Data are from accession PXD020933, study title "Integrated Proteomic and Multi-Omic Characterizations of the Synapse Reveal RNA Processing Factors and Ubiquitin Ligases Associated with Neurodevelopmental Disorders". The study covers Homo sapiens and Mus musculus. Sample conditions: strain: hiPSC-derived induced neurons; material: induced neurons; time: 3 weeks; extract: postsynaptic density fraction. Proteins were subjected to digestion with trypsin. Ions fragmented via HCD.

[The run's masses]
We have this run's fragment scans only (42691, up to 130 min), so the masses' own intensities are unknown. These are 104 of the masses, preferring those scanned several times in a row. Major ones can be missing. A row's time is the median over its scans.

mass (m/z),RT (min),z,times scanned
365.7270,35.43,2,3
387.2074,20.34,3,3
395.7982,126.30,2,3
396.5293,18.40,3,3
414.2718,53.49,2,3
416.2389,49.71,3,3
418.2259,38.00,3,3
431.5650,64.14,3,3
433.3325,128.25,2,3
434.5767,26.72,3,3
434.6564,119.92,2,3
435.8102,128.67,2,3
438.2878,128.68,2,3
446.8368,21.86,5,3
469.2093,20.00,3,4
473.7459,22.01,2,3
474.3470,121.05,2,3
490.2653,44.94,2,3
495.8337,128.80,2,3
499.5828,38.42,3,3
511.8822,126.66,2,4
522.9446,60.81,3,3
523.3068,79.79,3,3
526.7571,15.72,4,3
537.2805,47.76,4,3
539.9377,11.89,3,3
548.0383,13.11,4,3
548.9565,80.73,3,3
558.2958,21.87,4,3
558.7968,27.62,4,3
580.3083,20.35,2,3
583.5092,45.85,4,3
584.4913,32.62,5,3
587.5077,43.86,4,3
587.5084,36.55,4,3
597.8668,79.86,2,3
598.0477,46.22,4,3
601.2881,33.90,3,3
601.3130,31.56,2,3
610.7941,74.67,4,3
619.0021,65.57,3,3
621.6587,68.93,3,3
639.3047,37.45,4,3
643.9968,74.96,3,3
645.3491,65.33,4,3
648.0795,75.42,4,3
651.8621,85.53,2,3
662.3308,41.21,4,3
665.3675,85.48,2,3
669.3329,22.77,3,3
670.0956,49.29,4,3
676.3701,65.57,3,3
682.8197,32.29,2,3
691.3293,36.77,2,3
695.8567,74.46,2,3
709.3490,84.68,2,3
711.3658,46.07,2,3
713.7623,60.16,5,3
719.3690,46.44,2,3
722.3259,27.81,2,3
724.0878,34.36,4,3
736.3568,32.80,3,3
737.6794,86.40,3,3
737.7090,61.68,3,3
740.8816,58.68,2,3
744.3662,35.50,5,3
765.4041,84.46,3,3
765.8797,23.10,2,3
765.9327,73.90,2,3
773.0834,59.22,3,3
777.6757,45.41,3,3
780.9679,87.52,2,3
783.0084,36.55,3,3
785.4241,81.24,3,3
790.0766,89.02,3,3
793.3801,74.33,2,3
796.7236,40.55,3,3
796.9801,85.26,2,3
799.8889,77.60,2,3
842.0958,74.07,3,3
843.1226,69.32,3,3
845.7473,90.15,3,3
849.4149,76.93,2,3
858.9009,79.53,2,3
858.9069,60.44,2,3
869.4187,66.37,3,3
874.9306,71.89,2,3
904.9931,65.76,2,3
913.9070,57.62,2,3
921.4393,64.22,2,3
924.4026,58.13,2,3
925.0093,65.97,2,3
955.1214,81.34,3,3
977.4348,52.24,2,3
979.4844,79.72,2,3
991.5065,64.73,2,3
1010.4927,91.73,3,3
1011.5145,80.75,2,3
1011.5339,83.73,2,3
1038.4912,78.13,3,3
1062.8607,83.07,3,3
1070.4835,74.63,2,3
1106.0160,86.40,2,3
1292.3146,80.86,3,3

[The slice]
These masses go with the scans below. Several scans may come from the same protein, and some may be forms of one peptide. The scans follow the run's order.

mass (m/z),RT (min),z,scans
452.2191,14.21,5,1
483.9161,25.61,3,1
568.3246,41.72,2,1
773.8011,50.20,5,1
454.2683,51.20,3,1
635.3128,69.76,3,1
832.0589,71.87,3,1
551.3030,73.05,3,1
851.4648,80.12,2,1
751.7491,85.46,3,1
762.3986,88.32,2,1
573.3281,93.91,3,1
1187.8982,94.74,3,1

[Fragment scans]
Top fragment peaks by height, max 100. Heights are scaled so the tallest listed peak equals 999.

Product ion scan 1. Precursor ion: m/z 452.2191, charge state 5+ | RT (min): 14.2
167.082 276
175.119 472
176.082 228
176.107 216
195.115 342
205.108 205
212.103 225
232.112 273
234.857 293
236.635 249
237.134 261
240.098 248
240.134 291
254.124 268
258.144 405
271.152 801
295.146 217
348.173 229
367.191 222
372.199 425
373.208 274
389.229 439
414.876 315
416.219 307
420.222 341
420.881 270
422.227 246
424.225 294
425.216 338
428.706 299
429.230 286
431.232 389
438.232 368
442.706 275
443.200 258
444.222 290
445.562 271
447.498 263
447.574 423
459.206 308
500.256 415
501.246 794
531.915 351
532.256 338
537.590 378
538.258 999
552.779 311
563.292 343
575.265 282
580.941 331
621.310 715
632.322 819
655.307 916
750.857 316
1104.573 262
Peptide call: NRTQEQC[+57.0215]VHNETKNELEK, secure, 99%
Matched peaks: {"254.124": "b_2-NH3", "258.144": "y_2-H2O", "271.152": "b_2", "372.199": "b_3", "422.227": "y_7-H2O 2+", "431.232": "y_7 2+", "447.574": "y_11 3+", "459.206": "b_7 2+", "500.256": "b_4", "501.246": "y_4-NH3", "552.779": "y_9 2+", "621.310": "y_10 2+", "632.322": "y_5", "750.857": "y_12 2+", "1104.573": "y_9"}

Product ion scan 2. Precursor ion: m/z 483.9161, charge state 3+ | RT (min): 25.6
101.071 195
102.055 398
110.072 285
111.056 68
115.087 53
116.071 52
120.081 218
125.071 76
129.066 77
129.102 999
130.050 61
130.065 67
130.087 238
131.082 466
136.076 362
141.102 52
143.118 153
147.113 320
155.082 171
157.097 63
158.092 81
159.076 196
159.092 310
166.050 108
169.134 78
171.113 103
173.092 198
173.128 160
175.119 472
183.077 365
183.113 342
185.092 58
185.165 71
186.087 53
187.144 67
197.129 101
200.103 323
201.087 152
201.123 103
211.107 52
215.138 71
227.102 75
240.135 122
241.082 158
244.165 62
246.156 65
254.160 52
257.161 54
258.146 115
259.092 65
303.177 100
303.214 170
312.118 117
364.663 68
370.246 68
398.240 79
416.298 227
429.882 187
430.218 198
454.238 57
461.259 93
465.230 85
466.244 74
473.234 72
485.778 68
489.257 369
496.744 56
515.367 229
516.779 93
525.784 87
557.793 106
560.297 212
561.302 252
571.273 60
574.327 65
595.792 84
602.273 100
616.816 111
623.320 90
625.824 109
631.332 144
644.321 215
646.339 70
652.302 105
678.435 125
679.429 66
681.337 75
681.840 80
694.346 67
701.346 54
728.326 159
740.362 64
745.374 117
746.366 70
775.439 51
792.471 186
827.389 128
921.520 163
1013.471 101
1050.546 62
Peptide call: AQEAEENYVIKR, secure, 99%
Matched peaks: {"101.071": "Imm-Q", "102.055": "Imm-E", "136.076": "Imm-Y", "158.092": "y_1-NH3", "175.119": "y_1", "183.077": "b_2-NH3", "200.103": "b_2", "303.214": "y_2", "312.118": "b_3-NH3", "416.298": "y_3", "461.259": "y_7 2+", "515.367": "y_4", "516.779": "y_8-H2O 2+", "525.784": "y_8 2+", "561.302": "y_9 2+", "616.816": "y_10-H2O 2+", "625.824": "y_10 2+", "678.435": "y_5", "681.337": "y_11-NH3 2+", "681.840": "y_11-NH3 2+ M+1", "792.471": "y_6", "921.520": "y_7"}

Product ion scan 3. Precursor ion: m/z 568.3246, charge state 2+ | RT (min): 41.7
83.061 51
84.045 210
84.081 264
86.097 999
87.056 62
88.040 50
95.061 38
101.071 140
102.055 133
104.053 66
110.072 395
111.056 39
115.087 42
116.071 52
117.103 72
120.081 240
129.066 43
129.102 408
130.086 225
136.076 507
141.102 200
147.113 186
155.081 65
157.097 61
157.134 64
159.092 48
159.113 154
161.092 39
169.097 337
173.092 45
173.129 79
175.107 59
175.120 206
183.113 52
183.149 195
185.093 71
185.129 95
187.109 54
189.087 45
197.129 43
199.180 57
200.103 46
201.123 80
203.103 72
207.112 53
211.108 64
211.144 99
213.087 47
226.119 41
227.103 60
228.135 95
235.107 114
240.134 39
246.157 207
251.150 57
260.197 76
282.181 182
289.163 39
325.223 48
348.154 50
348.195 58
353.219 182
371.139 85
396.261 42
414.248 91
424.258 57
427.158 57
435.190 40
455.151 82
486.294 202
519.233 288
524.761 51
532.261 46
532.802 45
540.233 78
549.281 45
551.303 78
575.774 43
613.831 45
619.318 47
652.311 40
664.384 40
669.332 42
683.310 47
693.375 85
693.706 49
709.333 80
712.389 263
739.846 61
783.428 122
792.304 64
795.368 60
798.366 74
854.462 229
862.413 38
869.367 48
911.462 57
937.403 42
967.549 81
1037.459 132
Peptide call: APIAAPEPELK, secure, 99%
Matched peaks: {"84.045": "Imm-E-H2O", "84.081": "Imm-K-NH3", "86.097": "Imm-L/I", "102.055": "Imm-E", "129.102": "y_1-H2O", "130.086": "y_1-NH3", "141.102": "a_2", "147.113": "y_1", "169.097": "b_2", "240.134": "int(AAP)", "260.197": "y_2", "282.181": "b_3", "325.223": "a_4", "353.219": "b_4", "396.261": "a_5", "424.258": "b_5", "486.294": "y_4", "532.802": "y_10 2+", "712.389": "y_6", "783.428": "y_7", "854.462": "y_8", "967.549": "y_9"}

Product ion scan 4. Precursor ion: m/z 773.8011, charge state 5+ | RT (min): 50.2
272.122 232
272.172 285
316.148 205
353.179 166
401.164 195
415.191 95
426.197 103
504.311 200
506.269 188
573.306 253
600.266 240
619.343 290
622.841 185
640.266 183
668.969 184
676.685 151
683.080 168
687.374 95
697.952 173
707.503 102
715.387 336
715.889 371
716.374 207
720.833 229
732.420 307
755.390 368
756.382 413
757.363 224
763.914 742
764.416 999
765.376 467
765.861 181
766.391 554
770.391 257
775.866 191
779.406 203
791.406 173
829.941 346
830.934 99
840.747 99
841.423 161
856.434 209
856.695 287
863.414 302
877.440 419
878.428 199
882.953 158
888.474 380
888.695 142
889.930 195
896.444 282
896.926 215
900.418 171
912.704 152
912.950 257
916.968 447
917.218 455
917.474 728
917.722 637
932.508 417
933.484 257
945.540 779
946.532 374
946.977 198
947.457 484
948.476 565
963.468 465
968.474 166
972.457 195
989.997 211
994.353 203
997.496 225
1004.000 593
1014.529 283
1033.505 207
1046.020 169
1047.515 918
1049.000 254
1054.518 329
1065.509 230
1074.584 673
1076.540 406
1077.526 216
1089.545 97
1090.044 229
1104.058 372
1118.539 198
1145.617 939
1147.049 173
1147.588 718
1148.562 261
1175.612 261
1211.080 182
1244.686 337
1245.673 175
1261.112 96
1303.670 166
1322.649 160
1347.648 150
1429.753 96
Peptide call: SLDGAAAVDSADRSPRPTSAPAITQGQVAEGGVLDASAKK, probable, 90%
Matched peaks: {"316.148": "b_3", "415.191": "int(TQGQ)", "426.197": "b_5-H2O", "504.311": "y_5", "573.306": "y_12 2+", "619.343": "y_6", "622.841": "y_13 2+", "715.387": "y_15 2+", "715.889": "y_15 2+ M+1", "732.420": "y_7", "770.391": "prec-NH3 5+", "779.406": "y_16 2+", "829.941": "y_17 2+", "945.540": "y_10", "963.468": "b_20 2+", "1047.515": "b_22 2+", "1074.584": "y_11", "1104.058": "b_23 2+", "1145.617": "y_12", "1244.686": "y_13", "1429.753": "y_15"}
Likely co-fragmented peptide: AEAEAQAEELSFPR (2+), giving b_3 272.122, y_2 272.172, b_4 401.164, y_4 506.269, b_6 600.266, y_7 877.440, y_8 948.476, y_9 1076.540, y_12 1347.648

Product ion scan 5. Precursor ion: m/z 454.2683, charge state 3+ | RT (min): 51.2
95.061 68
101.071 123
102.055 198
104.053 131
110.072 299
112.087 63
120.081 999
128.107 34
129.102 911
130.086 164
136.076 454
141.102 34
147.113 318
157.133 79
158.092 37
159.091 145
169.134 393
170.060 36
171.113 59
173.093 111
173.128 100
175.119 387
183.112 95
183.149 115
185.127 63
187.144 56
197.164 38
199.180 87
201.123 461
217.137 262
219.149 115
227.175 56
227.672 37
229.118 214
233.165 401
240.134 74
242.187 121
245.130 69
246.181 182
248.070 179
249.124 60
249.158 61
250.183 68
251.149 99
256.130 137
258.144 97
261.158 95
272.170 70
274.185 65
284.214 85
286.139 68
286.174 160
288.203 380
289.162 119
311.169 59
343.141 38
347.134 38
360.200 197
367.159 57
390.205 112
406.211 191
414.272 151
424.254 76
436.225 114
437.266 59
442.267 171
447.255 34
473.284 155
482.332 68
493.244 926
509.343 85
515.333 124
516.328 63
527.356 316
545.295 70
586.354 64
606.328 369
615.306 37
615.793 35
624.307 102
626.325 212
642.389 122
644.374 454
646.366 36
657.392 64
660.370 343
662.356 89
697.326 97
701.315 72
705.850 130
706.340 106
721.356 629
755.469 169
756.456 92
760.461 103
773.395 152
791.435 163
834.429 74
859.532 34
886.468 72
Peptide call: LKTALLDISC[+57.0215]VK, secure, 99%
Matched peaks: {"129.102": "y_1-H2O", "130.086": "y_1-NH3", "147.113": "y_1", "242.187": "b_2", "246.181": "y_2", "286.174": "int(TAL)", "406.211": "y_3", "414.272": "b_4", "493.244": "y_4", "509.343": "b_5-H2O", "527.356": "b_5", "606.328": "y_5", "721.356": "y_6", "755.469": "b_7"}

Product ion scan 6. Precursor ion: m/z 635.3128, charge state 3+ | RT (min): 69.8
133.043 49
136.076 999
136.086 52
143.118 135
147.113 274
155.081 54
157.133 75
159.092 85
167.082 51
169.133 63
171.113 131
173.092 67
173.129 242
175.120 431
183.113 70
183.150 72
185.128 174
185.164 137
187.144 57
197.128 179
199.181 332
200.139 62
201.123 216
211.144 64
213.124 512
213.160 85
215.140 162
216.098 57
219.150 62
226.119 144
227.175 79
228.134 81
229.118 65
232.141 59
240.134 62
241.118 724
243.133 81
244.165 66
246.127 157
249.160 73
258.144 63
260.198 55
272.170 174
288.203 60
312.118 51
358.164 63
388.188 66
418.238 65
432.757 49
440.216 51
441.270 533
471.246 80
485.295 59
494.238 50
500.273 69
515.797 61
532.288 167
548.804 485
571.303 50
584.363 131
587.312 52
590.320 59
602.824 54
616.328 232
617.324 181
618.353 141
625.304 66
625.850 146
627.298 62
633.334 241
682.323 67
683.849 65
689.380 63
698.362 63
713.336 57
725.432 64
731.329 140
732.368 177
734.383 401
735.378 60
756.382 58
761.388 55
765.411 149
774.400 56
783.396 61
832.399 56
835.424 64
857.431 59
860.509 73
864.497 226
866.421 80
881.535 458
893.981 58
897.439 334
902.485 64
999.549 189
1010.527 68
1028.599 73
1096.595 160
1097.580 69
Peptide call: C[+57.0215]LTADGLYLYTTNSVGR, secure, 99%
Matched peaks: {"133.043": "a_1", "136.076": "Imm-Y", "175.120": "y_1", "232.141": "y_2", "246.127": "a_2", "418.238": "y_4", "440.216": "y_8-H2O 2+", "532.288": "y_5", "633.334": "y_6", "713.336": "b_7-H2O", "731.329": "b_7", "734.383": "y_7", "756.382": "y_14-H2O 2+", "897.439": "y_8", "1010.527": "y_9"}

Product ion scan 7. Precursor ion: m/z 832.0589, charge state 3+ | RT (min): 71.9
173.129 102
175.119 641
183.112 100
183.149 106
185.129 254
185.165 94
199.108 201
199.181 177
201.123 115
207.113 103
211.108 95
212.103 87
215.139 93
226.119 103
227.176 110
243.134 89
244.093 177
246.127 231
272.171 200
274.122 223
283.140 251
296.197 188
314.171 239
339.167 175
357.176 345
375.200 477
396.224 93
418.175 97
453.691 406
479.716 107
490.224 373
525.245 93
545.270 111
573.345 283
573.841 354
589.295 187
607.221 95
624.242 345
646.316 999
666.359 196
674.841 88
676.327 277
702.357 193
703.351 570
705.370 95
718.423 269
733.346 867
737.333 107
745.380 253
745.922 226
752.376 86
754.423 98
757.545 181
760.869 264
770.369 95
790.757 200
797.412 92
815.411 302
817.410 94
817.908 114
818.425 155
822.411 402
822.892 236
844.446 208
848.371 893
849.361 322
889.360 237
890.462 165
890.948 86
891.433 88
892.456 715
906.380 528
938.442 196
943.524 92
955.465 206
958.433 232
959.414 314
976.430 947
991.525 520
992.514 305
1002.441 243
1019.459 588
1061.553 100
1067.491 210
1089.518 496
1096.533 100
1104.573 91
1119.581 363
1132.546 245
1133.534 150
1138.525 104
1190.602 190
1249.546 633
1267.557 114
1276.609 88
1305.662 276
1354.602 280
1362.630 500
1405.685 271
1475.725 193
Peptide call: AYM[+15.9949]QNPNAIILC[+57.0215]IQDGSVDAER, probable, 90%
Matched peaks: {"175.119": "y_1", "207.113": "a_2", "283.140": "int(PNA)", "357.176": "int(IQD)", "375.200": "y_3", "396.224": "int(PNAI)", "479.716": "y_9-H2O 2+", "490.224": "y_4", "545.270": "y_10 2+", "589.295": "y_5", "607.221": "b_5-NH3", "624.242": "b_5", "676.327": "y_6", "733.346": "y_7", "848.371": "y_8", "889.360": "b_8-NH3", "906.380": "b_8", "955.465": "b_9-CH4SO", "958.433": "y_9-H2O", "959.414": "y_9-NH3", "976.430": "y_9", "1002.441": "b_9-NH3", "1019.459": "b_9", "1089.518": "y_10", "1132.546": "b_10", "1249.546": "y_11", "1362.630": "y_12", "1405.685": "b_12", "1475.725": "y_13"}

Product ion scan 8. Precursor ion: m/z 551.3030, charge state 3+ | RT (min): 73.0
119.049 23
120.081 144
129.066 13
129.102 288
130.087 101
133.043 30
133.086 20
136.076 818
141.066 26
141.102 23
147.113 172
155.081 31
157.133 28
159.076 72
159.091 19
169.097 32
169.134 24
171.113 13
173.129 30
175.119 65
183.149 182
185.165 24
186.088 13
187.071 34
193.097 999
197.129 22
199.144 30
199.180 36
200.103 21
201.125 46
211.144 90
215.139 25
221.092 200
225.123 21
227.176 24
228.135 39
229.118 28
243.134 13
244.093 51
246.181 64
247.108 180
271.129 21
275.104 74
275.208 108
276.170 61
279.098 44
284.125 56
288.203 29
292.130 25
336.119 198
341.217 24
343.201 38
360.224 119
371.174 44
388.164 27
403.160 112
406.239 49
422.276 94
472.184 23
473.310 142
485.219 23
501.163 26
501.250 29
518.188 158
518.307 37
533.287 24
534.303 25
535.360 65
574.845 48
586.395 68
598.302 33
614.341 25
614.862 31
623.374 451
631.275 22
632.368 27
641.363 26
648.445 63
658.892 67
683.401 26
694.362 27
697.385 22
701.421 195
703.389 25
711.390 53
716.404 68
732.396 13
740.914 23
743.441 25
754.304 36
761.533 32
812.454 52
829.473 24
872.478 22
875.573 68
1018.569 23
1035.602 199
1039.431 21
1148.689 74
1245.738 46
Peptide call: GYDAPLC[+57.0215]NLLLFKK, uncertain, 50%; else GYDAPLC[+57.0215]NLILFKK, uncertain, 50%
These differ only by I and L, which have the same mass.
Matched peaks under the best match: {"120.081": "Imm-F", "129.102": "y_1-H2O", "130.087": "y_1-NH3", "133.043": "Imm-C(cam)", "136.076": "Imm-Y", "141.102": "int(AP-CO)", "147.113": "y_1", "159.076": "int(DA-CO)", "169.097": "int(AP)", "183.149": "int(PL-CO)", "187.071": "int(DA)", "193.097": "a_2", "199.180": "int(LL-CO)", "211.144": "int(PL)", "221.092": "b_2", "227.176": "int(LL)", "228.135": "int(NL)", "275.208": "y_2", "276.170": "int(FK)", "279.098": "int(YD)", "284.125": "int(DAP)", "336.119": "b_3", "341.217": "int(NLL)", "371.174": "int(PLC[+57.0215])", "388.164": "int(LC[+57.0215]N)", "422.276": "y_3", "485.219": "int(PLC[+57.0215]N)", "501.250": "int(LC[+57.0215]NL)", "518.307": "y_8 2+", "535.360": "y_4", "574.845": "y_9 2+", "598.302": "int(PLC[+57.0215]NL)", "614.862": "y_10-NH3 2+", "623.374": "y_10 2+", "648.445": "y_5", "658.892": "y_11 2+", "711.390": "int(PLC[+57.0215]NLL)", "716.404": "y_12 2+", "761.533": "y_6", "875.573": "y_7", "1018.569": "y_8-NH3", "1035.602": "y_8", "1148.689": "y_9", "1245.738": "y_10"}

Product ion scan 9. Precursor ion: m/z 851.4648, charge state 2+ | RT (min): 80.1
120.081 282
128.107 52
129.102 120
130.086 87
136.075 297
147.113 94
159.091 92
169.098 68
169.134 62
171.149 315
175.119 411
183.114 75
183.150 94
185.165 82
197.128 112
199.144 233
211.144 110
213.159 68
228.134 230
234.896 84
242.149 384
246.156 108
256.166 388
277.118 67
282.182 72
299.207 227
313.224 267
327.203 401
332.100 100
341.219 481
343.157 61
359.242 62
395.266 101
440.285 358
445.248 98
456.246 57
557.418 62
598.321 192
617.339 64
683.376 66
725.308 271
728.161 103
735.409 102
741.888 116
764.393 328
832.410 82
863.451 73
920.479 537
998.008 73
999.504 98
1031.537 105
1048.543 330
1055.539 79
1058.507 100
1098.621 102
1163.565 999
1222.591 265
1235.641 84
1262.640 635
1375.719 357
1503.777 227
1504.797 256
Peptide call: VVGALVDQGVFEELAR, secure, 99%
Matched peaks: {"120.081": "Imm-F", "171.149": "a_2", "175.119": "y_1", "185.165": "int(LV-CO)", "199.144": "b_2", "213.159": "int(LV)", "228.134": "int(VGA)", "242.149": "int(GAL)", "246.156": "y_2", "256.166": "b_3", "277.118": "int(FE)", "299.207": "a_4", "327.203": "b_4", "341.219": "int(VGAL)", "359.242": "y_3", "440.285": "b_5", "456.246": "int(LVDQ)", "764.393": "y_6", "920.479": "y_8", "1048.543": "y_9", "1163.565": "y_10", "1262.640": "y_11", "1375.719": "y_12", "1503.777": "y_14"}

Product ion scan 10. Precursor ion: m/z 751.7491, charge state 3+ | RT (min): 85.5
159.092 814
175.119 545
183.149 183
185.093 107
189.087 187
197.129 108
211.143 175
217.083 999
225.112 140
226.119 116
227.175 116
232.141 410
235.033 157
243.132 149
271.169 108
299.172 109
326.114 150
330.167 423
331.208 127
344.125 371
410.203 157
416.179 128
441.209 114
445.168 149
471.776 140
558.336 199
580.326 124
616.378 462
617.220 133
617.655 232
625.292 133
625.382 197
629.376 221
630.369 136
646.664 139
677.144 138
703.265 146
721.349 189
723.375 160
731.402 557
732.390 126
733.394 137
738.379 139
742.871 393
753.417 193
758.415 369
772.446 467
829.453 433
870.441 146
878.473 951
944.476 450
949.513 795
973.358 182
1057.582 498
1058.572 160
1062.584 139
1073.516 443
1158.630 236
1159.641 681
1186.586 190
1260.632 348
Peptide call: LLKGPPPFEDPLAFDGLSLAR, probable, 90%
Matched peaks: {"175.119": "y_1", "227.175": "b_2", "580.326": "y_11 2+", "616.378": "y_6", "731.402": "y_7", "878.473": "y_8", "949.513": "y_9", "1062.584": "y_10", "1159.641": "y_11"}
Likely co-fragmented peptide: SEIPSPQSQLLEDAEANLVGR (3+), giving b_2 217.083, y_2 232.141, b_3 330.167, y_3 331.208, y_5 558.336, y_6 629.376, y_7 758.415, y_8 829.453, y_9 944.476, y_10 1073.516

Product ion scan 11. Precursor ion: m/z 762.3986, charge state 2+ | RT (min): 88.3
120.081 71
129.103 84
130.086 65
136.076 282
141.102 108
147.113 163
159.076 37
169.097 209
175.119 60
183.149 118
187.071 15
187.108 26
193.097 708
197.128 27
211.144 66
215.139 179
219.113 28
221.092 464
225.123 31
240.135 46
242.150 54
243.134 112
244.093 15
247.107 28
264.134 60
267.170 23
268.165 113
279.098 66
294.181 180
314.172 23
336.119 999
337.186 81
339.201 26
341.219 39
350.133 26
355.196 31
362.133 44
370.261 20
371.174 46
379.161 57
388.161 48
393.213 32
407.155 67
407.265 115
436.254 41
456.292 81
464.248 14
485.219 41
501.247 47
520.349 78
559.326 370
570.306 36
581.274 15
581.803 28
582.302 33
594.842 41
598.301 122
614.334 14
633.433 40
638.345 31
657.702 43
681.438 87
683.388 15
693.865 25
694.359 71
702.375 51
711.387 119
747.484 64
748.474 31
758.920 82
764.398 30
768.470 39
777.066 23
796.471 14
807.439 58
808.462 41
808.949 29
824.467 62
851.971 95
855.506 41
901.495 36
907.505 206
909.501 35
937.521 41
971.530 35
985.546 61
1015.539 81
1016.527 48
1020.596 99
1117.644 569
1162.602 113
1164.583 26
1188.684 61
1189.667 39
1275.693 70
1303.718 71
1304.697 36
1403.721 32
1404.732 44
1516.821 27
Peptide call: GYDAPLC[+57.0215]NLLLFK, uncertain, 50%; else GYDAPLC[+57.0215]NLILFK, uncertain, 50%
These differ only by I and L, which have the same mass.
Matched peaks under the best match: {"120.081": "Imm-F", "129.103": "y_1-H2O", "130.086": "y_1-NH3", "136.076": "Imm-Y", "141.102": "int(AP-CO)", "147.113": "y_1", "159.076": "int(DA-CO)", "169.097": "int(AP)", "183.149": "int(PL-CO)", "187.071": "int(DA)", "193.097": "a_2", "211.144": "int(PL)", "221.092": "b_2", "279.098": "int(YD)", "294.181": "y_2", "336.119": "b_3", "341.219": "int(NLL)", "350.133": "int(YDA)", "371.174": "int(PLC[+57.0215])", "379.161": "a_4", "407.155": "b_4", "407.265": "y_3", "485.219": "int(PLC[+57.0215]N)", "501.247": "int(LC[+57.0215]NL)", "520.349": "y_4", "559.326": "y_9 2+", "594.842": "y_10 2+", "598.301": "int(PLC[+57.0215]NL)", "633.433": "y_5", "711.387": "int(PLC[+57.0215]NLL)", "907.505": "y_7", "1020.596": "y_8", "1117.644": "y_9", "1188.684": "y_10", "1303.718": "y_11"}
Likely co-fragmented peptide: ELAPAVSVLQLFC[+57.0215]SSPKPALR (3+), giving y_1 175.119, b_2 243.134, b_3 314.172, y_4 456.292, y_6 681.438, y_7 768.470, y_8 855.506, y_9 1015.539, y_10 1162.602, y_11 1275.693, y_13 1516.821

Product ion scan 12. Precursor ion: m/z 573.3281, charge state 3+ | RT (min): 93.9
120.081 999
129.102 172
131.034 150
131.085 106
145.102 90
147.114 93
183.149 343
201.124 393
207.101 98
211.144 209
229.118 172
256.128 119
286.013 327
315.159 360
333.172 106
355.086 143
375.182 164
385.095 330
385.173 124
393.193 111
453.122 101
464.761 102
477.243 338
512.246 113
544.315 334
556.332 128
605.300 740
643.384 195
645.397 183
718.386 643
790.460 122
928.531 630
Peptide call: M[+15.9949]GLLLVFPLIQSQSR, probable, 90%
Matched peaks: {"120.081": "Imm-F", "183.149": "int(PL-CO)", "211.144": "int(PL)", "464.761": "y_8 2+", "477.243": "y_4", "544.315": "b_5", "605.300": "y_5", "643.384": "b_6", "718.386": "y_6", "790.460": "b_7", "928.531": "y_8"}

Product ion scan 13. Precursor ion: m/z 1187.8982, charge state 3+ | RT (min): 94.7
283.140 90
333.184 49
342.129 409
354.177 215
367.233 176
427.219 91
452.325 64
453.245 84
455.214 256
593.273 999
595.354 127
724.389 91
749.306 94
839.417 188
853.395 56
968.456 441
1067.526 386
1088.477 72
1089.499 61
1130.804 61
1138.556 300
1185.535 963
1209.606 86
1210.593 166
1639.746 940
Peptide call: [+26.0157]-LGLGIDEDEVTAEEPSAAVPDEIPPLEGDEDASR, uncertain, 40%
Matched peaks: {"333.184": "y_3", "342.129": "int(PDE)", "367.233": "b_4", "455.214": "int(PDEI)", "593.273": "y_11 2+", "724.389": "b_7", "749.306": "y_7", "839.417": "b_8", "968.456": "b_9", "1067.526": "b_10", "1088.477": "y_10", "1185.535": "y_11", "1639.746": "y_15"}

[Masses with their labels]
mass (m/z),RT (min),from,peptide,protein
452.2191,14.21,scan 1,NRTQEQC[+57.0215]VHNETKNELEK,OPA1
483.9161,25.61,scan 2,AQEAEENYVIKR,EVI5L
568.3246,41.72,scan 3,APIAAPEPELK,EPB41
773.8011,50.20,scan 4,SLDGAAAVDSADRSPRPTSAPAITQGQVAEGGVLDASAKK,EPB41
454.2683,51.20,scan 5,LKTALLDISC[+57.0215]VK,ACSL4
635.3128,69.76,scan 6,C[+57.0215]LTADGLYLYTTNSVGR,HECTD4
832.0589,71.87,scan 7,AYM[+15.9949]QNPNAIILC[+57.0215]IQDGSVDAER,OPA1
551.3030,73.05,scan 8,GYDAPLC[+57.0215]NLLLFKK (I or L uncertain),ACSL4
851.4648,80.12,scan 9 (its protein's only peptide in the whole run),VVGALVDQGVFEELAR,TBC1D9 (rests on one peptide)
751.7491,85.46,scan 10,LLKGPPPFEDPLAFDGLSLAR,EVI5L
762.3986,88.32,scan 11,GYDAPLC[+57.0215]NLLLFK (I or L uncertain),ACSL4
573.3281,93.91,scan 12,M[+15.9949]GLLLVFPLIQSQSR,HECTD4
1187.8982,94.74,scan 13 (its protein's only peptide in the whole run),[+26.0157]-LGLGIDEDEVTAEEPSAAVPDEIPPLEGDEDASR (only a guess),"Hsp90ab1, if the peptide is right (rests on one peptide)"

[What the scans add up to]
- Scans 1 and 7: 2 peptides of Dynamin-like GTPase OPA1, mitochondrial (OPA1, O60313). These scans cover residues 424-445 and 780-797 of its 960 residues.
- Scans 2 and 10: 2 peptides of EVI5-like protein (EVI5L, Q96CN4). These scans cover residues 406-417 and 705-725 of its 794 residues.
- Scans 3 and 4: 2 peptides of Protein 4.1 (EPB41, P11171). These scans cover residues 130-140 and 542-581 of its 864 residues.
- Scans 5, 8 and 11: 3 peptides of Long-chain-fatty-acid--CoA ligase 4 (ACSL4, O60488). These scans cover residues 212-223 and 414-427 of its 711 residues.
- Scans 6 and 12: 2 peptides of Isoform 5 of Probable E3 ubiquitin-protein ligase HECTD4 (HECTD4, Q9Y4D8-5). These scans cover residues 145-159 and 312-328 of its 1321 residues.